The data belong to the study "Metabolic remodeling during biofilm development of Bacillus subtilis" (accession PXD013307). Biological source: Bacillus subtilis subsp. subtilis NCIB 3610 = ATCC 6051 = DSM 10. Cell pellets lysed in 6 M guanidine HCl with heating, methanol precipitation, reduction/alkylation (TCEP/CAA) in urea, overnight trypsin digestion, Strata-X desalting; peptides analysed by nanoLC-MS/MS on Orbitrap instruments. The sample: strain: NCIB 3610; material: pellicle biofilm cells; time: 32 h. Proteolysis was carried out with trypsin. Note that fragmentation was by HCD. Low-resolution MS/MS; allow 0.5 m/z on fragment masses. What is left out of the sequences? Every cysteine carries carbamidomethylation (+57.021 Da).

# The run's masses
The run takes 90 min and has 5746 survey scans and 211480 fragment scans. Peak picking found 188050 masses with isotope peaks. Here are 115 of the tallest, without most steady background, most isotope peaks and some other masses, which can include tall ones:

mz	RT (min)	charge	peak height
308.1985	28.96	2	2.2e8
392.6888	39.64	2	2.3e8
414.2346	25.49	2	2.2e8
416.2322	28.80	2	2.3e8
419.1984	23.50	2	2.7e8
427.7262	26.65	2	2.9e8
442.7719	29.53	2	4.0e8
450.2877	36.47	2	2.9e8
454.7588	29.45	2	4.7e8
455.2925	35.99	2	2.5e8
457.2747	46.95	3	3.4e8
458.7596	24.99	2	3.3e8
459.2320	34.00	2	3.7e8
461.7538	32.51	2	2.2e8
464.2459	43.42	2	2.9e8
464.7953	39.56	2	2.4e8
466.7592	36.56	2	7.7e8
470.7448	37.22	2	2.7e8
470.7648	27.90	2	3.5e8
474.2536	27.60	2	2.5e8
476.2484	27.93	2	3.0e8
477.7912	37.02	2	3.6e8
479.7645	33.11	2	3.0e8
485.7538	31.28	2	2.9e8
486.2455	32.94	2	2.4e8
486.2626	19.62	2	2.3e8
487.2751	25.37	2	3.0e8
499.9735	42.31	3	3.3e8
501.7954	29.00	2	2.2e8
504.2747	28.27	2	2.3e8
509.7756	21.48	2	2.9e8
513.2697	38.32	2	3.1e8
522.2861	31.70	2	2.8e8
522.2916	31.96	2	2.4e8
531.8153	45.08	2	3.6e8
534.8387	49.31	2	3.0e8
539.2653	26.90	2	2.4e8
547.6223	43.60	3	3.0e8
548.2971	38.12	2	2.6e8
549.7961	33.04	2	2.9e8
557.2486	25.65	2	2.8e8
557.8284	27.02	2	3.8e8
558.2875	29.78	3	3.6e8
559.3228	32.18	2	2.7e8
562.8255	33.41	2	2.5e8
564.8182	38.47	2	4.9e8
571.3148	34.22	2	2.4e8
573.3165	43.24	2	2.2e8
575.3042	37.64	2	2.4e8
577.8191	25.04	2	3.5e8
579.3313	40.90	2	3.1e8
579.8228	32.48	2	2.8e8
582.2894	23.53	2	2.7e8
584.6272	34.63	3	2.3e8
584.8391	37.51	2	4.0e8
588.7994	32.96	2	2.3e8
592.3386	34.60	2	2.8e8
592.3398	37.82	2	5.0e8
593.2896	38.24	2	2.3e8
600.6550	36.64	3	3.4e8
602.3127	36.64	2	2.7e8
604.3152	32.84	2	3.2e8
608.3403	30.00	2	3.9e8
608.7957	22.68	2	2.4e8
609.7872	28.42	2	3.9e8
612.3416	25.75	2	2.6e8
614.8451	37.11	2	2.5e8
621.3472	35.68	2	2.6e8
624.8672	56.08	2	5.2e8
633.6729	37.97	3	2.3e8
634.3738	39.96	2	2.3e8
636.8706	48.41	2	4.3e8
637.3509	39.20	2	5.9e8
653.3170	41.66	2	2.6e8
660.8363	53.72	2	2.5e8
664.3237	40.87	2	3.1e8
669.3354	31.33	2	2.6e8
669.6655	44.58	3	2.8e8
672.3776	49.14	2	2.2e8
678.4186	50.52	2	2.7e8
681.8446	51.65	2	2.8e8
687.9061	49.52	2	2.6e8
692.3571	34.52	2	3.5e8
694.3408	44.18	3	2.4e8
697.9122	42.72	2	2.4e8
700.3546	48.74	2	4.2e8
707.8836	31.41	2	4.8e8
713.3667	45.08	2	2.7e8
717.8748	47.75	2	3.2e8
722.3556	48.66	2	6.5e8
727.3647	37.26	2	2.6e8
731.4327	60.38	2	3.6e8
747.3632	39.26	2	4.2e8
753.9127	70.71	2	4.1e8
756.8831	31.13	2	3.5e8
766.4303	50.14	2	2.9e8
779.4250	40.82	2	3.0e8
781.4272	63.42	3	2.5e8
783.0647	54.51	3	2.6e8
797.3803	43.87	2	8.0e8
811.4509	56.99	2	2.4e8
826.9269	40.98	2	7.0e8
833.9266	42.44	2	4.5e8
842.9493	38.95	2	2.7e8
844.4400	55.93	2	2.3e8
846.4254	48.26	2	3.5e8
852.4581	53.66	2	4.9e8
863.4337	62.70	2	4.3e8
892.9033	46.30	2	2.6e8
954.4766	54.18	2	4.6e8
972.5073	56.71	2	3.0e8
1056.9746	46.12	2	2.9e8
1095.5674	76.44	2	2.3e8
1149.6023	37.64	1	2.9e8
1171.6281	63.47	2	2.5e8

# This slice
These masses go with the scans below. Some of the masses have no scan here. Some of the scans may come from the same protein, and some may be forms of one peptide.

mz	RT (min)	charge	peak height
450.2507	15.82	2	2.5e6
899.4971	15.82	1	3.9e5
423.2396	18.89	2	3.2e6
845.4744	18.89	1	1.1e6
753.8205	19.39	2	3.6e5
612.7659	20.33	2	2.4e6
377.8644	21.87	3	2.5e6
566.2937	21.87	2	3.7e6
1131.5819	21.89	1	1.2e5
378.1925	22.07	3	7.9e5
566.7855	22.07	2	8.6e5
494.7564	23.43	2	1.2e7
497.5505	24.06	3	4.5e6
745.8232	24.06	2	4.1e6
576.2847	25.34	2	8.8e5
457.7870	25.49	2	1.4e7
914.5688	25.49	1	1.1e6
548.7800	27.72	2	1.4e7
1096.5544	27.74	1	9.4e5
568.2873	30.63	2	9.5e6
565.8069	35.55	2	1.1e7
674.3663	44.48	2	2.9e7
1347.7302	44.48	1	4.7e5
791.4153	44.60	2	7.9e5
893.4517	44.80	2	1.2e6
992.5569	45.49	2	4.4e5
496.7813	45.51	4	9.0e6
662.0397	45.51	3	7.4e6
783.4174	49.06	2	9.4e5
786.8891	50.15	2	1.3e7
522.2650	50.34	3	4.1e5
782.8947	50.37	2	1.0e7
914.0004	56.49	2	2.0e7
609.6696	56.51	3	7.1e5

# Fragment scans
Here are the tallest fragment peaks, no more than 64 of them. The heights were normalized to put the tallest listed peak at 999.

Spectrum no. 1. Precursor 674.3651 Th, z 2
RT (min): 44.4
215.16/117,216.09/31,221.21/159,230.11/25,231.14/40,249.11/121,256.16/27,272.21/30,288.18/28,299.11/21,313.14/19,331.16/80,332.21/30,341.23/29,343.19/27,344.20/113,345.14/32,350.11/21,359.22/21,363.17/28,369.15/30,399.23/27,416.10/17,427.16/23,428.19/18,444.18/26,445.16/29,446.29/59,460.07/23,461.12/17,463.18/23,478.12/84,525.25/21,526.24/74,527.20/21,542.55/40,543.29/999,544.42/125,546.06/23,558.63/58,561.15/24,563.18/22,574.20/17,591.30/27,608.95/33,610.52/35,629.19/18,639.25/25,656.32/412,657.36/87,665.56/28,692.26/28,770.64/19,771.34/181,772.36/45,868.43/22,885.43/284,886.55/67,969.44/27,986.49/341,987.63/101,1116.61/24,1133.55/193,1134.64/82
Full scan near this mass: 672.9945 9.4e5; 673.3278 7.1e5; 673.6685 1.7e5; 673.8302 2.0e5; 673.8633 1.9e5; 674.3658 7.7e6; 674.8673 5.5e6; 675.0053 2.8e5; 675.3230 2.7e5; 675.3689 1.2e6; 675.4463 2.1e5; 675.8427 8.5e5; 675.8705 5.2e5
Fragment annotation: b2 at 215.16, y2 at 288.18, y3-H2O at 341.23, b3-H2O at 344.20, y3 at 359.22, b4-H2O at 445.16, y4 at 446.29, b4 at 463.18, y5-H2O at 525.25, y5-NH3 at 526.24, y5-NH3 isotope at 527.20, y5 at 543.29, y5 isotope at 544.42, y6-NH3 at 639.25, y6 at 656.32, y6 isotope at 657.36, b6 at 692.26, y7 at 771.34, y7 isotope at 772.36, y8-NH3 at 868.43, y8 at 885.43, y8 isotope at 886.55, y9-NH3 at 969.44, y9 at 986.49, y9 isotope at 987.63, y10-NH3 at 1116.61, y10 at 1133.55, y10 isotope at 1134.64
Candidate sequences: {"LTFTNDIPSAIR": "99%"}
Source protein: UDP-glucose 6-dehydrogenase TuaD (tuaD, O32271)

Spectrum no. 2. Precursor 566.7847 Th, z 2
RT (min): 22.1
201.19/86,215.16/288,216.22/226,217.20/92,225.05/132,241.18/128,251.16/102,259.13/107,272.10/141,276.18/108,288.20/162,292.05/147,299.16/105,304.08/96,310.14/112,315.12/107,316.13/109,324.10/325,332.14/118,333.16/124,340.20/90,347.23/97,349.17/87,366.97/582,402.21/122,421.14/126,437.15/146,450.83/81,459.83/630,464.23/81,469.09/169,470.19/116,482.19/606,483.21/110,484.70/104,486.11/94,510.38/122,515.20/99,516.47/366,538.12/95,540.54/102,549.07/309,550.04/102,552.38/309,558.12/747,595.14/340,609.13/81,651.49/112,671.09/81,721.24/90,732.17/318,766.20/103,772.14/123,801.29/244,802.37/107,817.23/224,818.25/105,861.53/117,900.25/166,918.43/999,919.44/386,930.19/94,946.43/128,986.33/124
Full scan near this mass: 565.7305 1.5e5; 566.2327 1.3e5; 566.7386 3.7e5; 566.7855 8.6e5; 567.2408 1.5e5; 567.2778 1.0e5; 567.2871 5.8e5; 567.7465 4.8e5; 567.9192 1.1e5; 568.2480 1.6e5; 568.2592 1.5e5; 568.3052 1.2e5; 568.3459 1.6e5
Fragment annotation: b2 at 215.16, b3 at 272.10, y2-H2O at 292.05, y2 at 310.14, y3-H2O at 349.17, y3 or y6²⁺ at 366.97, y8²⁺ at 459.83, y4-H2O at 464.23, y4 at 482.19, y4 isotope at 483.21, y9²⁺ at 516.47, b5 at 538.12, parent-H2O²⁺ at 558.12, y5 at 595.14, b6 at 651.49, y6 at 732.17, b7 at 766.20, y7 at 861.53, y8 at 918.43, y8 isotope at 919.44, b9 at 986.33
Candidate sequences: {"TIGEHLN(deam)GYK": "99%"}
Source protein: UDP-glucose 6-dehydrogenase TuaD (tuaD, O32271)

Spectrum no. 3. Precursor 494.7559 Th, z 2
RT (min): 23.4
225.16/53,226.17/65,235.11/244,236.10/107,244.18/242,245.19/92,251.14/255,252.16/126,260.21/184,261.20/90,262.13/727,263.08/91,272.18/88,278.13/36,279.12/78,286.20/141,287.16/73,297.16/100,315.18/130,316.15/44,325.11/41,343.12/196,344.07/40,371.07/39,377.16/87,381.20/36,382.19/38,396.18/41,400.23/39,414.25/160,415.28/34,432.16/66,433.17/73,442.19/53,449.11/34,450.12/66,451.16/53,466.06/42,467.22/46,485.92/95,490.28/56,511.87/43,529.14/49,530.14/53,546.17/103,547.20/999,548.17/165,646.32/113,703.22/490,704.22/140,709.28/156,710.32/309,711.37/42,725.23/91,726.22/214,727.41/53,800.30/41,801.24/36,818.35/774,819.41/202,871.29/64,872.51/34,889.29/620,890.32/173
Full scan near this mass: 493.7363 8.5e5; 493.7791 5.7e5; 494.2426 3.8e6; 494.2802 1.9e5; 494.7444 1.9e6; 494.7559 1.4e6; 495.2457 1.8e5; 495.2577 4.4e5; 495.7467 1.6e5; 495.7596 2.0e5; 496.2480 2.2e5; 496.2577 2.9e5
Fragment annotation: y2-H2O at 244.18, y2 at 262.13, b3 at 286.20, a4 at 315.18, b4-H2O at 325.11, b4 at 343.12, y3 at 377.16, b5 at 442.19, parent-H2O²⁺ at 485.92, y4 at 490.28, y5-H2O at 529.14, y5-NH3 at 530.14, y5 at 547.20, y5 isotope at 548.17, y6 at 646.32, y7 at 703.22, y7 isotope at 704.22, b8-H2O at 709.28, y8-H2O at 800.30, y8 at 818.35, y8 isotope at 819.41, y9 at 889.29, y9 isotope at 890.32
Candidate sequences: {"VADGVGLDSR": "99%"}
Source protein: UDP-glucose 6-dehydrogenase TuaD (tuaD, O32271)

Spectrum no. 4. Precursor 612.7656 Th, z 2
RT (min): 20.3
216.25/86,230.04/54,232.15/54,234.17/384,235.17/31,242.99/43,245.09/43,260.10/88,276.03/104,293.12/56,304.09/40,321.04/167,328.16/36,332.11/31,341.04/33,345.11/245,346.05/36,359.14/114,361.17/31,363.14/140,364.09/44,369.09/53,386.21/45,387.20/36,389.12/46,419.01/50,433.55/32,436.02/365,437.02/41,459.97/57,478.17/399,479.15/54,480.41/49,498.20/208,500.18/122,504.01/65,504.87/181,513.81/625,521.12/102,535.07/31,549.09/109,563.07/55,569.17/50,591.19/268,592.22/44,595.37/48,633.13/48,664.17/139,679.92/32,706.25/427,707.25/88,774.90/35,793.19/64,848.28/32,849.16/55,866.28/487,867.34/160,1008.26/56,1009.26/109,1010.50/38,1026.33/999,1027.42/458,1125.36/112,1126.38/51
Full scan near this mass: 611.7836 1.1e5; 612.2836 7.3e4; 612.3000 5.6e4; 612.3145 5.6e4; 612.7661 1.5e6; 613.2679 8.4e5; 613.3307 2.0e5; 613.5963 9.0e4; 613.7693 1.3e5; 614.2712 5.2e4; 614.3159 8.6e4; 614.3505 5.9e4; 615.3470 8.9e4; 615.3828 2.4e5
Fragment annotation: y2 at 234.17, b3-H2O at 341.04, y3-H2O at 345.11, b3 at 359.14, y3 at 363.14, y3 isotope at 364.09, y4 at 478.17, y4 isotope at 479.15, y8-H2O²⁺ at 504.87, y8²⁺ at 513.81, y5 at 591.19, y5 isotope at 592.22, y6 at 706.25, y6 isotope at 707.25, y7-H2O at 848.28, y7 at 866.28, y7 isotope at 867.34, y8-H2O at 1008.26, y8-NH3 at 1009.26, y8 at 1026.33, y8 isotope at 1027.42, y9 at 1125.36, y9 isotope at 1126.38
Candidate sequences: {"VVCCDIDESK": "99%"}
Source protein: UDP-glucose 6-dehydrogenase TuaD (tuaD, O32271)

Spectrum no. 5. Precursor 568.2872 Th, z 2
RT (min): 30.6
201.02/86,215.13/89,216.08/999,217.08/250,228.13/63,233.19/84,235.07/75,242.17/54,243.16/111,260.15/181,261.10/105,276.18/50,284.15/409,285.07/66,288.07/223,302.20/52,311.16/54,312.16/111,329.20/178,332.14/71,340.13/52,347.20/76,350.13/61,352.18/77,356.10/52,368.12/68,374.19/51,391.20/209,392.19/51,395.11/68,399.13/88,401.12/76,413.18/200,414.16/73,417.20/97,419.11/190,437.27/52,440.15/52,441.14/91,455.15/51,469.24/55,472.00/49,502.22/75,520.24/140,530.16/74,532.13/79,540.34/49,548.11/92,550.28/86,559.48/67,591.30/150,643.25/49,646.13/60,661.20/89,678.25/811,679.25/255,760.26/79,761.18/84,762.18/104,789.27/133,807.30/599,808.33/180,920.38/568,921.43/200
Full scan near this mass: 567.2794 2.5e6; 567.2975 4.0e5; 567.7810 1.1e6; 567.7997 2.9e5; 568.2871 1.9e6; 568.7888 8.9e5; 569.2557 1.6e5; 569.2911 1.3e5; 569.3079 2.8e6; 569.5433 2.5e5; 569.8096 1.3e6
Fragment annotation: b2 at 216.08, y2-H2O at 242.17, y2-NH3 at 243.16, y2 at 260.15, b3-H2O at 311.16, b3-NH3 at 312.16, b3 at 329.20, y3-NH3 at 374.19, y3 at 391.20, y3 isotope at 392.19, b4-H2O at 440.15, b4-NH3 at 441.14, y4-H2O at 502.22, y4 at 520.24, y5 at 591.30, y6 at 678.25, y6 isotope at 679.25, y7 at 807.30, y7 isotope at 808.33, y8 at 920.38, y8 isotope at 921.43
Candidate sequences: {"TNLESAEMIK": "99%"}
Source protein: UDP-glucose 6-dehydrogenase TuaD (tuaD, O32271)

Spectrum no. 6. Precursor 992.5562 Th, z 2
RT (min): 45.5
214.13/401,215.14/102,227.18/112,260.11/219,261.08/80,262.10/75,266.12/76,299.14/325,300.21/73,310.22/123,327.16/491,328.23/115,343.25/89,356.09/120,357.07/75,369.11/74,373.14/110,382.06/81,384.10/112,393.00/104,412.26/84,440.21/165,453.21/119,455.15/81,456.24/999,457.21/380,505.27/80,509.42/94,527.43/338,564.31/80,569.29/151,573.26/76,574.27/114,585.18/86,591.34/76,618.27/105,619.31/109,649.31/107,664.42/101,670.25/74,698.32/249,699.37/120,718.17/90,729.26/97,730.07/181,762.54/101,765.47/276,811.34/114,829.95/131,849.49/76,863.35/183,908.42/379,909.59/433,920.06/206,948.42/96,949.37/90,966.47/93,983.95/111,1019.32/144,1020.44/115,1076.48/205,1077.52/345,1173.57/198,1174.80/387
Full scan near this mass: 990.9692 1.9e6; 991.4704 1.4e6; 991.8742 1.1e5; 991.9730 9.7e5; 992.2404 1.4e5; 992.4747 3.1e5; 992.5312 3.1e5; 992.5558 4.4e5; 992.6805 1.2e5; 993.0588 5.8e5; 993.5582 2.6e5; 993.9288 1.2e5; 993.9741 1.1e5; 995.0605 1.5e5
Fragment annotation: b3 at 214.13, y2 at 260.11, a4 at 299.14, b4 at 327.16, a5 at 412.26, b5 at 440.21, y4 at 456.24, y4 isotope at 457.21, y5 at 527.43, b6 at 569.29, y6 at 664.42, a7 at 670.25, b7 at 698.32, b7 isotope at 699.37, y7 or b8 at 811.34, y8 at 908.42, b9 at 948.42, b10 at 1076.48, y10 or b11 at 1173.57
Candidate sequences: {"AAAIIEELHQPFHAPVIK": "99%"}
Source protein: UDP-glucose 6-dehydrogenase TuaD (tuaD, O32271)

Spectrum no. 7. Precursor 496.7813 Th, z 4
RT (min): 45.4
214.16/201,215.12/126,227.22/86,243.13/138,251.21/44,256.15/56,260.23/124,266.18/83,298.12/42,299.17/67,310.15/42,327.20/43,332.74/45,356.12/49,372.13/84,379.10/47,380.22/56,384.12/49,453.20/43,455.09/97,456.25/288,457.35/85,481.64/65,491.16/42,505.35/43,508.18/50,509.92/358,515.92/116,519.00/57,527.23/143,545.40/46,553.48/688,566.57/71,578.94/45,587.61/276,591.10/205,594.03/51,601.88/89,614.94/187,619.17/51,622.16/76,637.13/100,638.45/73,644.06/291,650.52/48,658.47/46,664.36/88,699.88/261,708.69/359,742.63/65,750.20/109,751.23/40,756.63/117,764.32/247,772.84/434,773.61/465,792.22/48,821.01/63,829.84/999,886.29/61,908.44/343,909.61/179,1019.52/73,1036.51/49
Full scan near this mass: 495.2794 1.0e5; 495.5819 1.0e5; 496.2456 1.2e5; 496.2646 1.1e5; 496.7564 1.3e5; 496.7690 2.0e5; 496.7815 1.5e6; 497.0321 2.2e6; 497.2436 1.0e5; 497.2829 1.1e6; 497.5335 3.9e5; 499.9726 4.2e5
Same neutral mass as scan 6, in a different charge state and at about the same time. Recurring here: scan 6's b3, b4, y2, y4, y5, y6 and y8.
Fragment annotation: b3 at 214.16, y2-NH3 at 243.13, y2 at 260.23, b4 at 327.20, y6²⁺ at 332.74, y4 at 456.25, y4 isotope at 457.35, y13³⁺ at 515.92, y9²⁺ at 519.00, y5 at 527.23, y14³⁺ at 553.48, y10²⁺ or b11²⁺ at 587.61, y15³⁺ at 591.10, y16³⁺ at 614.94, y11²⁺ at 644.06, y6 at 664.36, y12²⁺ at 708.69, y13²⁺ at 772.84, y14²⁺ at 829.84, y8 at 908.44, y8 isotope at 909.61, y9 at 1036.51
Candidate sequences: {"AAAIIEELHQPFHAPVIK": "99%"}
Source protein: UDP-glucose 6-dehydrogenase TuaD (tuaD, O32271)

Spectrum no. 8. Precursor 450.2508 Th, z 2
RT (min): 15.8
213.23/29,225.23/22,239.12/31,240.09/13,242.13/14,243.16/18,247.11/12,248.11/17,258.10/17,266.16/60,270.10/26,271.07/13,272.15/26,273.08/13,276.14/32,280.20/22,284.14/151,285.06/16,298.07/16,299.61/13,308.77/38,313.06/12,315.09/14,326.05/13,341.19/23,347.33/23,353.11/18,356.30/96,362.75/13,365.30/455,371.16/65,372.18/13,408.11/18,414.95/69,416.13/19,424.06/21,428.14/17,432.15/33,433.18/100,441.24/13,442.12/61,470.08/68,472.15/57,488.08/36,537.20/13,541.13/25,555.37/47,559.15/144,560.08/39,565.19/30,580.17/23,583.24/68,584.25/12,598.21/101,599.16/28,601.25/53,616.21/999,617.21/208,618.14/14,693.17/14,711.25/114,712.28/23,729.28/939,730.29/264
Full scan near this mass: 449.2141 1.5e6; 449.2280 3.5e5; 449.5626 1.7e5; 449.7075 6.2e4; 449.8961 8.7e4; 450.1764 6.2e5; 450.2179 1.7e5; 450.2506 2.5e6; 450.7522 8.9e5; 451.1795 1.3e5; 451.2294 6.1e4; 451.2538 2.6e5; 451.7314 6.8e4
Fragment annotation: b3 or y2 at 284.14, b4 at 341.19, y7-H2O²⁺ at 356.30, y7²⁺ at 365.30, y3 at 371.16, y3 isotope at 372.18, y4 at 472.15, y5-H2O at 541.13, y5 at 559.15, y5 isotope at 560.08, b7-H2O or y6-H2O at 598.21, y6 at 616.21, y6 isotope at 617.21, y7-H2O at 711.25, y7 at 729.28, y7 isotope at 730.29
Candidate sequences: {"AVIGSTSHK": "99%"}
Source protein: UDP-glucose 6-dehydrogenase TuaD (tuaD, O32271)

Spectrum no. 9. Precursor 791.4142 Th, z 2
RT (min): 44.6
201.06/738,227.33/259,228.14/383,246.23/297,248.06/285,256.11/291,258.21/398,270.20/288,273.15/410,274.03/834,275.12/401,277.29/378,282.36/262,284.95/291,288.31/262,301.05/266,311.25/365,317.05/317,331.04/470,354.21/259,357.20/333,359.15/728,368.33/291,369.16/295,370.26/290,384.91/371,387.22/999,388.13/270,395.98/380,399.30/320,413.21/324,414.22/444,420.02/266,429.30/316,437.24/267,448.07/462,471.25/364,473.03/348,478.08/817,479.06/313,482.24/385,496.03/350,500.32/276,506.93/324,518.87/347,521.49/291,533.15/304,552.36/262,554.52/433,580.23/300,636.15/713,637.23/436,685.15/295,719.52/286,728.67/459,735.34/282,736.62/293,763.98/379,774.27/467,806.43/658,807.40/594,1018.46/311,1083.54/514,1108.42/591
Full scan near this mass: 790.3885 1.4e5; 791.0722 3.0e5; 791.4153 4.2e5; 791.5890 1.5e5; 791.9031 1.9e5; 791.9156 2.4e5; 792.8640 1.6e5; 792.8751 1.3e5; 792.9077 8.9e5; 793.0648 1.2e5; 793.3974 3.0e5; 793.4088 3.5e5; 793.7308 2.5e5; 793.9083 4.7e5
Fragment annotation: a3 at 246.23, b3-H2O at 256.11, b3 at 274.03, y7²⁺ at 368.33, b4-H2O at 369.16, b4 at 387.22, b4 isotope at 388.13, y4 at 478.08, y4 isotope at 479.06, b5-H2O at 482.24, b5 at 500.32, y6 at 636.15, y7 at 735.34, y8 at 806.43
Candidate sequences: {"ASDIIYIAVGTPM(ox)SK": "99%"}
Source protein: UDP-glucose 6-dehydrogenase TuaD (tuaD, O32271)

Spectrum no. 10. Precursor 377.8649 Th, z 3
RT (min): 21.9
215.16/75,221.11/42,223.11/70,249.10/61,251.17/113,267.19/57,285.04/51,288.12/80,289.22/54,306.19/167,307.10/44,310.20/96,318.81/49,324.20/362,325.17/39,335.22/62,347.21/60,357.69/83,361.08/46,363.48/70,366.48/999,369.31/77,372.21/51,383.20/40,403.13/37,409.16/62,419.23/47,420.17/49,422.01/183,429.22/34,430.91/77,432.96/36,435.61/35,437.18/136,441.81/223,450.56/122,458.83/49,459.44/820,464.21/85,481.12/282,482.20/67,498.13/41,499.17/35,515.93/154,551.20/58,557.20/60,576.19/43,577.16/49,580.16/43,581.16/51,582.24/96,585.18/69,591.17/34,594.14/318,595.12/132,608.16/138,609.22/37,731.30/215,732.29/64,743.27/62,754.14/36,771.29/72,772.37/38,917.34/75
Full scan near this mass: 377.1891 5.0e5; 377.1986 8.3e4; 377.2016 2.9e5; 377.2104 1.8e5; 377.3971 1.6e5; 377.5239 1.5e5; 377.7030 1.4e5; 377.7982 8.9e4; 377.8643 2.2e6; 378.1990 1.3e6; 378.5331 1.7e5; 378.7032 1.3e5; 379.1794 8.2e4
Against scan 2, this peptide measures about 0.98 Da lighter. Recurring here: scan 2's b2, y2 and y8²⁺.
Fragment annotation: b2 at 215.16, y2 at 310.20, y6²⁺ at 366.48, y8²⁺ at 459.44, y4-NH3 at 464.21, y4 at 481.12, y4 isotope at 482.20, y9²⁺ at 515.93, y5 at 594.14, y5 isotope at 595.12, y6 at 731.30, y6 isotope at 732.29, y8 at 917.34
Candidate sequences: {"TIGEHLNGYK": "99%"}
Source protein: UDP-glucose 6-dehydrogenase TuaD (tuaD, O32271)

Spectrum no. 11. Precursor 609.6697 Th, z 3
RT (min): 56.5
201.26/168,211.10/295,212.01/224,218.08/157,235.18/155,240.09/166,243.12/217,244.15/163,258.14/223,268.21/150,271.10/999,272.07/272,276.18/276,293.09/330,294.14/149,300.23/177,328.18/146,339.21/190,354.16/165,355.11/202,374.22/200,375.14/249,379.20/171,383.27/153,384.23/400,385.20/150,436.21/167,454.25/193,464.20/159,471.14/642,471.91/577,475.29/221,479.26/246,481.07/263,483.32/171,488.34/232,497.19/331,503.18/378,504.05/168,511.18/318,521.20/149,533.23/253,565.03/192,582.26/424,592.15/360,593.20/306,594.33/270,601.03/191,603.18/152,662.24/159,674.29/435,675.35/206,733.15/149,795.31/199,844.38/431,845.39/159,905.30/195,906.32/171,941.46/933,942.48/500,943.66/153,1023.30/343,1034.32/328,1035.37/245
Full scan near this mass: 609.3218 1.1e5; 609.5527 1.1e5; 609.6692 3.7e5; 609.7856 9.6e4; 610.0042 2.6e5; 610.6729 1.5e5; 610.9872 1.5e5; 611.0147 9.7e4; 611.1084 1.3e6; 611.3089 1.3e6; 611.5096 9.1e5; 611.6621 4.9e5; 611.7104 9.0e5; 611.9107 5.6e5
Fragment annotation: a3 at 243.12, b3 at 271.10, y2 at 276.18, y3 at 375.14, b4 at 384.23, b5-NH3 at 464.20, y9²⁺ at 471.14, b9-H2O²⁺ at 483.32, y4 at 488.34, b10²⁺ at 521.20, y5 at 603.18, y6 at 674.29, y6 isotope at 675.35, y8 at 844.38, y8 isotope at 845.39, y9 at 941.46, y9 isotope at 942.48
Candidate sequences: {"NGVIPIYEPGLADLVEK": "99%"}
Source protein: UDP-glucose 6-dehydrogenase TuaD (tuaD, O32271)

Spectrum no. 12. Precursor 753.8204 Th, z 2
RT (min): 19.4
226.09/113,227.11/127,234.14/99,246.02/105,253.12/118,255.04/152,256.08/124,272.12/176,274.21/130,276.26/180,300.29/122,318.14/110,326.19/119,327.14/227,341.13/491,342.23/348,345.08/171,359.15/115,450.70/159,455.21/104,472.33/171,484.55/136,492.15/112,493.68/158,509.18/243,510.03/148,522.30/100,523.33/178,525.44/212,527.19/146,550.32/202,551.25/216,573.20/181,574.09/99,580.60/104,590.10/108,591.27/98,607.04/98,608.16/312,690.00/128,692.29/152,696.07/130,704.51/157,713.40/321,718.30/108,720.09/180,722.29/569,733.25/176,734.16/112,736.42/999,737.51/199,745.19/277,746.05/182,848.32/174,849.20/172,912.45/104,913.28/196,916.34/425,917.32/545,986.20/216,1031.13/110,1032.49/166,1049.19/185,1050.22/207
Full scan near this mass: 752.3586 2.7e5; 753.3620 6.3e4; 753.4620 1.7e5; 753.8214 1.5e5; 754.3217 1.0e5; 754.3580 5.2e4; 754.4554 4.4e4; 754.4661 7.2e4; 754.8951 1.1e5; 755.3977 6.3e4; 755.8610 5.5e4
Fragment annotation: a3 at 246.02, b3 at 274.21, b4-H2O at 327.14, b4 at 345.08, y8²⁺ at 525.44, b7-H2O at 692.29, y7 at 912.45
Candidate sequences: {"EGSAIHDTMNM(ox)ER": "55%", "EGSAIHDTM(ox)NMER": "40%"}
Positional isomers that this scan does not fully resolve.
Source protein: UDP-glucose 6-dehydrogenase TuaD (tuaD, O32271)

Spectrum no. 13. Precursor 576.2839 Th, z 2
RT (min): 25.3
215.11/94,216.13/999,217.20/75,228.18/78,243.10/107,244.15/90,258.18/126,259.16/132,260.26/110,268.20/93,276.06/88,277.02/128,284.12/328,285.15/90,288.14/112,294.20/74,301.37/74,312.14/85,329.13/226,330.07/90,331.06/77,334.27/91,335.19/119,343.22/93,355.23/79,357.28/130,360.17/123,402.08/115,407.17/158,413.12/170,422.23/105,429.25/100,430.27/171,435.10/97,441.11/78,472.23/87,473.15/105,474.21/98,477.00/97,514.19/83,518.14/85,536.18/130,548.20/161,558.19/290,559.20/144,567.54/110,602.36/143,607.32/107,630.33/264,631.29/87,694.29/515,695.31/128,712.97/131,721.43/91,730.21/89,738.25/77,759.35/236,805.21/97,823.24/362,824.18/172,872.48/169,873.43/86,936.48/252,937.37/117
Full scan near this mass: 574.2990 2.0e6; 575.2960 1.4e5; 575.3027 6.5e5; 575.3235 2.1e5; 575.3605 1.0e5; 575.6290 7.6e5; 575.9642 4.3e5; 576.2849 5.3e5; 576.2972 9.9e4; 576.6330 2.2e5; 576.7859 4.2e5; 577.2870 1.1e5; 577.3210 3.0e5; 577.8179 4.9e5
Relative to scan 5, the neutral mass is about 15.99 Da heavier. Shared peaks include that scan's b2 and b3. Moved by the same mass: scan 5's y3 to 407.17, y4 to 536.18, y5 to 607.32, y6 to 694.29, y7 to 823.24.
Fragment annotation: b2 at 216.13, y2-NH3 at 243.10, b3-NH3 at 312.14, b3 at 329.13, y3 at 407.17, a4 at 430.27, b4-NH3 at 441.11, y4 at 536.18, y5 at 607.32, y6 at 694.29, y6 isotope at 695.31, y7 at 823.24, y7 isotope at 824.18, y8 at 936.48, y8 isotope at 937.37
Candidate sequences: {"TNLESAEM(ox)IK": "99%"}
Source protein: UDP-glucose 6-dehydrogenase TuaD (tuaD, O32271)

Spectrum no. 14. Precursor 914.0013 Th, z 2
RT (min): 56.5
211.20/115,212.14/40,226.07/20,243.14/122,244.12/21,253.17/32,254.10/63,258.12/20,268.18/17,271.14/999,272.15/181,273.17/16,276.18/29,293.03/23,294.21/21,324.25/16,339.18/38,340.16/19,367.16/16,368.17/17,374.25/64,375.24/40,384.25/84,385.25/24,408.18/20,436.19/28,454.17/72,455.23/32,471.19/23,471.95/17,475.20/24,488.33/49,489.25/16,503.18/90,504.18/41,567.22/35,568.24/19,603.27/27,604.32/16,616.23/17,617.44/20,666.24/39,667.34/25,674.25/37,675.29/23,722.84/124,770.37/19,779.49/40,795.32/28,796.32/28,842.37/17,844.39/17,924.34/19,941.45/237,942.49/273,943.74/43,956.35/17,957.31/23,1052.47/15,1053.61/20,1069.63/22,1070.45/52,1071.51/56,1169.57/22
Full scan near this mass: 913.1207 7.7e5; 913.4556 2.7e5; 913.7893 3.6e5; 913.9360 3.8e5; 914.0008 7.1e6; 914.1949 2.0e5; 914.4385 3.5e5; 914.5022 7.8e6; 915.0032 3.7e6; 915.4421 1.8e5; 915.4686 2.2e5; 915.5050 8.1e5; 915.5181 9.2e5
Same neutral mass as scan 11, at another charge and at about the same time. Recurring here: scan 11's b3, b4, y2, y3, y4, y5 and y9.
Fragment annotation: a3 at 243.14, b3-H2O at 253.17, b3-NH3 at 254.10, y2-H2O at 258.12, b3 at 271.14, y2 at 276.18, b4-NH3 at 367.16, y3 at 375.24, b4 at 384.25, b4 isotope at 385.25, y4 at 488.33, y4 isotope at 489.25, y5 at 603.27, y13²⁺ at 722.84, y9 at 941.45, y10-NH3 at 1053.61
Candidate sequences: {"NGVIPIYEPGLADLVEK": "99%"}
Source protein: UDP-glucose 6-dehydrogenase TuaD (tuaD, O32271)

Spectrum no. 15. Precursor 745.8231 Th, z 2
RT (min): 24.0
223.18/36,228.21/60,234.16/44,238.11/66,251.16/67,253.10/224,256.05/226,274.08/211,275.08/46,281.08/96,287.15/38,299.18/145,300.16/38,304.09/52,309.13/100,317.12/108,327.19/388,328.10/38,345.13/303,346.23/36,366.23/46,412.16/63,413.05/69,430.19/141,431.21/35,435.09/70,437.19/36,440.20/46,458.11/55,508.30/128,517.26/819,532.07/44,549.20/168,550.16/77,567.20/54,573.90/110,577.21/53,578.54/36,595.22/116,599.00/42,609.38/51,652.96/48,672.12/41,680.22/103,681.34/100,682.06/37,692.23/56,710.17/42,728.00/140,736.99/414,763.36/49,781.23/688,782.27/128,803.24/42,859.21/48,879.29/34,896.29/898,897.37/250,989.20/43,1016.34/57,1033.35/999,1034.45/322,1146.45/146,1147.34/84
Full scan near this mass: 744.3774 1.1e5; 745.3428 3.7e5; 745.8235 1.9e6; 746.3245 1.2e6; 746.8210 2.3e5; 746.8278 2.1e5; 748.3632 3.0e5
Fragment annotation: b3-H2O at 256.05, b3 at 274.08, y2-NH3 at 287.15, y2 at 304.09, a4 at 317.12, b4-H2O at 327.19, b4 at 345.13, a5 at 430.19, y3 at 435.09, b5-H2O at 440.20, b5 at 458.11, y8-H2O²⁺ at 508.30, y8²⁺ at 517.26, y4-NH3 at 532.07, y4 at 549.20, y4 isotope at 550.16, a6 at 567.20, y9²⁺ at 573.90, b6-H2O at 577.21, b6 at 595.22, y10²⁺ at 609.38, y5 at 680.22, b7-H2O at 692.23, b7 at 710.17, parent-H2O²⁺ at 736.99, y6-H2O at 763.36, y6 at 781.23, y6 isotope at 782.27, y7-NH3 at 879.29, y7 at 896.29, y7 isotope at 897.37, y8-NH3 at 1016.34, y8 at 1033.35, y8 isotope at 1034.45, y9 at 1146.45, y9 isotope at 1147.34
Candidate sequences: {"EGSAIHDTMNMER": "99%"}
Source protein: UDP-glucose 6-dehydrogenase TuaD (tuaD, O32271)

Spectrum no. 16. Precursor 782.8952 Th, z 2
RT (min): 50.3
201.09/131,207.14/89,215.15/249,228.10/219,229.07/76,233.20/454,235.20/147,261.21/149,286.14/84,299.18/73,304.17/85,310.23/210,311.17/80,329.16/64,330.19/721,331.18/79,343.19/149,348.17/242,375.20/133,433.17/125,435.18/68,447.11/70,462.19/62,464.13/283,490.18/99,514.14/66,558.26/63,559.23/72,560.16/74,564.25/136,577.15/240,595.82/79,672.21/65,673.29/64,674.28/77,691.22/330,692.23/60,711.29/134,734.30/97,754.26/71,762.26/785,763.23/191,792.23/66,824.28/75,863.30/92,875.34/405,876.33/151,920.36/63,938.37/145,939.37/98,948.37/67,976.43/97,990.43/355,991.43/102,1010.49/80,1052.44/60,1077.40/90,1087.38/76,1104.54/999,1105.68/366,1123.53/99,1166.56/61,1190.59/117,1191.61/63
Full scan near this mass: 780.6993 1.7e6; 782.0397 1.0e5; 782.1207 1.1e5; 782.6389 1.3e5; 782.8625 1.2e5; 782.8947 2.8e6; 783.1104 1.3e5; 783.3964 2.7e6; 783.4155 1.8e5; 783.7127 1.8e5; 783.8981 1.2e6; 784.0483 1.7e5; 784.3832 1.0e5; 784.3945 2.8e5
Fragment annotation: b2 at 201.09, y2-H2O at 286.14, y2 at 304.17, b3-H2O at 330.19, b3 at 348.17, a4 at 433.17, y3-NH3 at 447.11, y3 at 464.13, b5-NH3 at 558.26, y4-H2O at 559.23, y4-NH3 at 560.16, y4 at 577.15, b6-H2O at 672.21, y5-NH3 at 674.28, y5 at 691.22, y5 isotope at 692.23, y6 at 762.26, y6 isotope at 763.23, y7 at 875.34, y7 isotope at 876.33, y8 at 990.43, y8 isotope at 991.43, y9-NH3 at 1087.38, y9 at 1104.54, y9 isotope at 1105.68
Candidate sequences: {"ISFINDIANICER": "99%"}
Source protein: UDP-glucose 6-dehydrogenase TuaD (tuaD, O32271)

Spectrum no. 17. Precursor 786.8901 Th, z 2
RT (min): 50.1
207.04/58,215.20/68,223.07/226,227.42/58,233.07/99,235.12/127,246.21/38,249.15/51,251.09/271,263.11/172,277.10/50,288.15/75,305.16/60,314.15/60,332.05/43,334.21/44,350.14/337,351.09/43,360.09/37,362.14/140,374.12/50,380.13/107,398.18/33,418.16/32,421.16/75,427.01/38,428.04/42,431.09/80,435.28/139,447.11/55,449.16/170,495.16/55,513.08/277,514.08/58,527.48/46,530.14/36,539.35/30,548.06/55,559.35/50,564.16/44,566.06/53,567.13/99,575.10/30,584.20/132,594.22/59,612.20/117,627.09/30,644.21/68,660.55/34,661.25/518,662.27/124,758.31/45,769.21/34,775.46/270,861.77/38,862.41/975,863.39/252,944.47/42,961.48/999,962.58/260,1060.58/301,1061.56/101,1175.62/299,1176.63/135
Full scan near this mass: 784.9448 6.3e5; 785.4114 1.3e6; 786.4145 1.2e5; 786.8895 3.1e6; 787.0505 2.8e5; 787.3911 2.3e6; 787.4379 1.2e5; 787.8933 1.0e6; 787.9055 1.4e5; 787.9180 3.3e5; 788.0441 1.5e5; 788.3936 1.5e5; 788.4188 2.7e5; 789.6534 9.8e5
Fragment annotation: a2 at 223.07, b2-H2O at 233.07, b2 at 251.09, y2 at 288.15, b3-H2O at 380.13, b3 at 398.18, y3-NH3 at 418.16, y3 at 435.28, b4-H2O at 495.16, b4 at 513.08, b4 isotope at 514.08, y4 at 564.16, a5 at 584.20, b5-H2O at 594.22, b5 at 612.20, y5 at 661.25, y5 isotope at 662.27, y6-NH3 at 758.31, y6 at 775.46, y7 at 862.41, y7 isotope at 863.39, y8-NH3 at 944.47, y8 at 961.48, y8 isotope at 962.58, y9 at 1060.58, y9 isotope at 1061.56, y10 at 1175.62, y10 isotope at 1176.63
Candidate sequences: {"YSFDVVSNPEFLR": "99%"}
Source protein: UDP-glucose 6-dehydrogenase TuaD (tuaD, O32271)

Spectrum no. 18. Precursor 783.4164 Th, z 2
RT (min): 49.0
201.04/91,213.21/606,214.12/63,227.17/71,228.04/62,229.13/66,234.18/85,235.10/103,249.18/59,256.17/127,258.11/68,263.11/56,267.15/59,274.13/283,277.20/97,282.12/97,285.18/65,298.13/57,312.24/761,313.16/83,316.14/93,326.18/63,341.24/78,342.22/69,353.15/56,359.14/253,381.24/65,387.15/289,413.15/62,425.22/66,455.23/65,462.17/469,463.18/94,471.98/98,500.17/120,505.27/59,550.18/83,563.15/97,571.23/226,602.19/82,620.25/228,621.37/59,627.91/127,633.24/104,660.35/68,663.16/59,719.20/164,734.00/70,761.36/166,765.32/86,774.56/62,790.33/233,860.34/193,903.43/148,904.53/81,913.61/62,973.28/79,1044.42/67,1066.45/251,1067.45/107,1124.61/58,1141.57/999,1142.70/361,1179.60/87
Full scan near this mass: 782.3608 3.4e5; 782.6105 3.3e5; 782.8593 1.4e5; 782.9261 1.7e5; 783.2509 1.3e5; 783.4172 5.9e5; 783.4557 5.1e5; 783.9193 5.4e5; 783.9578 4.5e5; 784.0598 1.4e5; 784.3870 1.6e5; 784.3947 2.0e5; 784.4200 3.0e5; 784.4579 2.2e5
Compared with scan 9, the neutral mass is about 16.00 Da lighter. The peaks in common include scan 9's b3, b4 and b5. Moved by the same mass: that scan's y4 to 462.17, y6 to 620.25, y7 to 719.20, y8 to 790.33.
Fragment annotation: y2 at 234.18, b3-H2O at 256.17, b3 at 274.13, a4 at 359.14, b4 at 387.15, y4 at 462.17, y4 isotope at 463.18, b5 at 500.17, y5 at 563.15, y6-H2O at 602.19, y6 at 620.25, y6 isotope at 621.37, b6 at 663.16, y7 at 719.20, parent-H2O²⁺ at 774.56, y8 at 790.33, y9 at 903.43, y9 isotope at 904.53, y10 at 1066.45, y10 isotope at 1067.45, y11 at 1179.60
Candidate sequences: {"ASDIIYIAVGTPMSK": "99%"}
Source protein: UDP-glucose 6-dehydrogenase TuaD (tuaD, O32271)

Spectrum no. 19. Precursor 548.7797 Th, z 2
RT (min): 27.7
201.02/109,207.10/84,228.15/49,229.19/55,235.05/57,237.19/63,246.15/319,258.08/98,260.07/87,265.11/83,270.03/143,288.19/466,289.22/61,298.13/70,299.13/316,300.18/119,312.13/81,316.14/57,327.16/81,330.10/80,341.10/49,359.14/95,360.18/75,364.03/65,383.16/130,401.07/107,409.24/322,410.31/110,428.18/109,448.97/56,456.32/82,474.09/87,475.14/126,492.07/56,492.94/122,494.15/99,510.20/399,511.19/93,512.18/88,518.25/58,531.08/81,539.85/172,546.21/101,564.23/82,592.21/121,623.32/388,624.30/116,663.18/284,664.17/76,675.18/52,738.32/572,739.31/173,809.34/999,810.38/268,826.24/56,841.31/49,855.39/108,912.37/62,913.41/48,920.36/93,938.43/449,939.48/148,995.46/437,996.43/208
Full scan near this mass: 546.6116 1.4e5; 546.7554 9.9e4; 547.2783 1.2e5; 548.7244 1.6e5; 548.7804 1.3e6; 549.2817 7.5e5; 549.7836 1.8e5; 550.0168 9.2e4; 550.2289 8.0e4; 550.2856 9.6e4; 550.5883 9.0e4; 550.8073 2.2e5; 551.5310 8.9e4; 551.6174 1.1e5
Fragment annotation: y2-H2O at 228.15, y2-NH3 at 229.19, y2 at 246.15, a3 at 260.07, b3-H2O at 270.03, b3 at 288.19, y5²⁺ at 312.13, b4-H2O at 341.10, b4 at 359.14, y3 at 409.24, y3 isotope at 410.31, b5 at 474.09, y4 at 510.20, y4 isotope at 511.19, parent-H2O²⁺ at 539.85, y5 at 623.32, y5 isotope at 624.30, y6 at 738.32, y6 isotope at 739.31, y7 at 809.34, y7 isotope at 810.38, y8 at 938.43, y8 isotope at 939.48, y9 at 995.46, y9 isotope at 996.43
Candidate sequences: {"TGEADLTYVK": "99%"}
Source protein: UDP-glucose 6-dehydrogenase TuaD (tuaD, O32271)

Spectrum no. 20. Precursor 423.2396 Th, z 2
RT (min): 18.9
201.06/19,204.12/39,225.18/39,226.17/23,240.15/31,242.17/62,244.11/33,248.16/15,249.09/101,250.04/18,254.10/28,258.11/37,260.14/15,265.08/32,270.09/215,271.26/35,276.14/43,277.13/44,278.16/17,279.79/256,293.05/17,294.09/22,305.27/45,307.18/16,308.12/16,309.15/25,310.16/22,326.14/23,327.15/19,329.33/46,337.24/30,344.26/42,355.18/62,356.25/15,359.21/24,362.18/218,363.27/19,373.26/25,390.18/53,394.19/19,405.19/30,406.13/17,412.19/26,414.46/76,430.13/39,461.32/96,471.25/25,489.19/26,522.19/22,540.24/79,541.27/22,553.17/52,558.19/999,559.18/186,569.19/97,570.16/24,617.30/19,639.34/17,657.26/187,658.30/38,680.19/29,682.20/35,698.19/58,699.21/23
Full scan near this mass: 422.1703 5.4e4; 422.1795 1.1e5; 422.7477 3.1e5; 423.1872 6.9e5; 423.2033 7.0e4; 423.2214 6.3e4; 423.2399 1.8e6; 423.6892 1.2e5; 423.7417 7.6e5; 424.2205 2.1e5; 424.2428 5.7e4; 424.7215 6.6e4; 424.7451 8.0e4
Fragment annotation: y2 at 204.12, b3-H2O at 270.09, y6²⁺ at 279.79, y3 at 305.27, y4-H2O at 344.26, y4 at 362.18, y4 isotope at 363.27, y5 at 461.32, y6 at 558.19, y6 isotope at 559.18, y7 at 657.26, y7 isotope at 658.30
Candidate sequences: {"STVPVGTGK": "99%"}
Source protein: UDP-glucose 6-dehydrogenase TuaD (tuaD, O32271)

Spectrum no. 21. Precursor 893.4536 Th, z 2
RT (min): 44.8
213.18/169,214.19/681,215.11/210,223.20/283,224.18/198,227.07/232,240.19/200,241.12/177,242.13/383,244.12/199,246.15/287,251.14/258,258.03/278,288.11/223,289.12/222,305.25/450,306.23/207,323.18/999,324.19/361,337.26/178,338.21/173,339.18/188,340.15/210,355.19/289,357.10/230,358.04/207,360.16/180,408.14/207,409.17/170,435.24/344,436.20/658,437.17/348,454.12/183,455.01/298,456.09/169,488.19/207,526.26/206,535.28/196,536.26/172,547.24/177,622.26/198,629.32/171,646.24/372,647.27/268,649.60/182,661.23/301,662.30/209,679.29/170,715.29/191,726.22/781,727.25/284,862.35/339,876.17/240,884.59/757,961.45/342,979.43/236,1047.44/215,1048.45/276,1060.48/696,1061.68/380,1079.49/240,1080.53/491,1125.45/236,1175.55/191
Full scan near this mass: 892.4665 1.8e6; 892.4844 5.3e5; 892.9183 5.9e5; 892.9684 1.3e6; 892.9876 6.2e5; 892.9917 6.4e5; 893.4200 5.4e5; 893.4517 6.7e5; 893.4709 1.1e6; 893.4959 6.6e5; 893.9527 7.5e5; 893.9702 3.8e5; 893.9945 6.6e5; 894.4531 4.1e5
Compared with scan 17, the neutral mass is about 213.13 Da heavier. The peaks in common include that scan's y2, y3, y5, y7, y8, y9 and y10. Shifted by that mass: scan 17's b4 to 726.22 (b6 here).
Fragment annotation: b2 at 214.19, y2 at 288.11, b3-NH3 at 360.16, y3 at 435.24, a4 at 436.20, y4-NH3 at 547.24, y5 at 661.23, b6 at 726.22, b6 isotope at 727.25, y7 at 862.35, parent-H2O²⁺ at 884.59, y8 at 961.45, y9 at 1060.48, b10 at 1125.45, y10 at 1175.55
Candidate sequences: {"GRYSFDVVSNPEFLR": "99%"}
Source protein: UDP-glucose 6-dehydrogenase TuaD (tuaD, O32271)

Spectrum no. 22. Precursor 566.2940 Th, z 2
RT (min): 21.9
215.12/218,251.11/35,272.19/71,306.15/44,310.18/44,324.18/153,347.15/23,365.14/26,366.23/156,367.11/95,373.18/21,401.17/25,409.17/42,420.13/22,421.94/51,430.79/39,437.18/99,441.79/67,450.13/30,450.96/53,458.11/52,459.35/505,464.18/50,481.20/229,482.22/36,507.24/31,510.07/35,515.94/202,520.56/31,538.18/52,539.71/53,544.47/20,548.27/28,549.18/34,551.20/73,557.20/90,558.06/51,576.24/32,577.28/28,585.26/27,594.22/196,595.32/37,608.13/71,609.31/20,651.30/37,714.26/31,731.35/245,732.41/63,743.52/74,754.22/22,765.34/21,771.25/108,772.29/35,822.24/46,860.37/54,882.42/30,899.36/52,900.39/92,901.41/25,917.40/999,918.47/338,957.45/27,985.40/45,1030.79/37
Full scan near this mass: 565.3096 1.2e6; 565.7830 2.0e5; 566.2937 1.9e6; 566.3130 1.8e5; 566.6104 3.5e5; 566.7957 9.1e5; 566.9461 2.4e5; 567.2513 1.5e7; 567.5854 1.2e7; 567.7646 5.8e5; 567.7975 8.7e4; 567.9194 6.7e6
The same neutral mass as scan 10, in a different charge state and at about the same time. Recurring here: that scan's y2, y4, y5, y6, y6²⁺, y8, y8²⁺ and y9²⁺.
Fragment annotation: b2 at 215.12, b3 at 272.19, y2 at 310.18, y6²⁺ at 366.23, y3 at 367.11, a4 at 373.18, b4 at 401.17, y8²⁺ at 459.35, y4-NH3 at 464.18, y4 at 481.20, y4 isotope at 482.22, y9²⁺ at 515.94, b5 at 538.18, parent-H2O²⁺ at 557.20, y5-H2O at 576.24, y5 at 594.22, y5 isotope at 595.32, b6 at 651.30, y6-NH3 at 714.26, y6 at 731.35, y6 isotope at 732.41, b7 at 765.34, y7 at 860.37, y8-H2O at 899.36, y8-NH3 at 900.39, y8-NH3 isotope at 901.41, y8 at 917.40, y8 isotope at 918.47, a9 at 957.45, b9 at 985.40
Candidate sequences: {"TIGEHLNGYK": "99%"}
Source protein: UDP-glucose 6-dehydrogenase TuaD (tuaD, O32271)

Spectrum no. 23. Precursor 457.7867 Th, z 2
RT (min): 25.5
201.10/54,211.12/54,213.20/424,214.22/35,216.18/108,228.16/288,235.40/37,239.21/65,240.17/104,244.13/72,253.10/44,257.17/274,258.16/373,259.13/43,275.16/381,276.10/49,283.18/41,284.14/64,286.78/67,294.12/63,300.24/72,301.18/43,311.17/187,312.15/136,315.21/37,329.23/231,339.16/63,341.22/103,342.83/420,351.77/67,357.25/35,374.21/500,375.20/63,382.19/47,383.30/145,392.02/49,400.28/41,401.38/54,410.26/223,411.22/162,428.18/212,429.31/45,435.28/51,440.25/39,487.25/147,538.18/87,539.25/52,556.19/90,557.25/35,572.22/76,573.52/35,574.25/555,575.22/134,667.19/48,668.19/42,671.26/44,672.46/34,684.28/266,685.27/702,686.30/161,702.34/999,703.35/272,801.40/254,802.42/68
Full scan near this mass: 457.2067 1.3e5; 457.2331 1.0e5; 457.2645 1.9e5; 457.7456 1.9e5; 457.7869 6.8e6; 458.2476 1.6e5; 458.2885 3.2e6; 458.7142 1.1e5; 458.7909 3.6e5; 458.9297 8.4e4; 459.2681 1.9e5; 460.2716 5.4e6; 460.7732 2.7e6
Fragment annotation: b2 at 213.20, y4²⁺ at 244.13, y2-H2O at 257.17, y2 at 275.16, b3 at 341.22, y6-H2O²⁺ at 342.83, y3 at 374.21, y3 isotope at 375.20, b4-H2O at 410.26, b4 at 428.18, b4 isotope at 429.31, y4 at 487.25, y5 at 574.25, y5 isotope at 575.22, y6 at 702.34, y6 isotope at 703.35, y7 at 801.40, y7 isotope at 802.42
Candidate sequences: {"LVQSIVQK": "99%"}
Source protein: UDP-glucose 6-dehydrogenase TuaD (tuaD, O32271)

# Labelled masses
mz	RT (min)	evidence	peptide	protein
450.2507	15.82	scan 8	AVIGSTSHK	tuaD
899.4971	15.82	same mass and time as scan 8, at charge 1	AVIGSTSHK	tuaD
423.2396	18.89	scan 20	STVPVGTGK	tuaD
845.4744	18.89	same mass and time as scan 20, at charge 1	STVPVGTGK	tuaD
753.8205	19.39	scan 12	EGSAIHDTMNM(ox)ER (site uncertain)	tuaD
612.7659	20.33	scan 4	VVCCDIDESK	tuaD
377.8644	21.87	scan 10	TIGEHLNGYK	tuaD
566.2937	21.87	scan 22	TIGEHLNGYK	tuaD
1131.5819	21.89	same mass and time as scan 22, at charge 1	TIGEHLNGYK	tuaD
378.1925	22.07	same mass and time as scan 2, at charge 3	TIGEHLN(deam)GYK	tuaD
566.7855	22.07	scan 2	TIGEHLN(deam)GYK	tuaD
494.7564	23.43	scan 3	VADGVGLDSR	tuaD
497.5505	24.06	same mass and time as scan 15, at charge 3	EGSAIHDTMNMER	tuaD
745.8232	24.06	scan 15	EGSAIHDTMNMER	tuaD
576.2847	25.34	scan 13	TNLESAEM(ox)IK	tuaD
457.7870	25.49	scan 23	LVQSIVQK	tuaD
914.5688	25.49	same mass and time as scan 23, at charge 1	LVQSIVQK	tuaD
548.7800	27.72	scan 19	TGEADLTYVK	tuaD
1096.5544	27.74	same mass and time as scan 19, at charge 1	TGEADLTYVK	tuaD
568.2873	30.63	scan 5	TNLESAEMIK	tuaD
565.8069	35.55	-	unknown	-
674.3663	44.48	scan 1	LTFTNDIPSAIR	tuaD
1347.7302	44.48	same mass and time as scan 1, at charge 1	LTFTNDIPSAIR	tuaD
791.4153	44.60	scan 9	ASDIIYIAVGTPM(ox)SK	tuaD
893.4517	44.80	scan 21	GRYSFDVVSNPEFLR	tuaD
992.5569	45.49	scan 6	AAAIIEELHQPFHAPVIK	tuaD
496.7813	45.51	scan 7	AAAIIEELHQPFHAPVIK	tuaD
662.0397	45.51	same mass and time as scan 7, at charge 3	AAAIIEELHQPFHAPVIK	tuaD
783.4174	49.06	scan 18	ASDIIYIAVGTPMSK	tuaD
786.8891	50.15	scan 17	YSFDVVSNPEFLR	tuaD
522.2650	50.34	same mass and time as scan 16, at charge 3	ISFINDIANICER	tuaD
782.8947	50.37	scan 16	ISFINDIANICER	tuaD
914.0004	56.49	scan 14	NGVIPIYEPGLADLVEK	tuaD
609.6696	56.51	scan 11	NGVIPIYEPGLADLVEK	tuaD

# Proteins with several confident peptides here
- Scans 1, 2, 3, 4, 5, 6, 7, 8, 9, 10, 11, 12, 13, 14, 15, 16, 17, 18, 19, 20, 21, 22 and 23: 16 peptides of UDP-glucose 6-dehydrogenase TuaD (tuaD, O32271). These scans cover residues 27-36, 42-58, 65-101, 106-115, 121-137, 141-205, 216-228 and 236-245 of its 461 residues.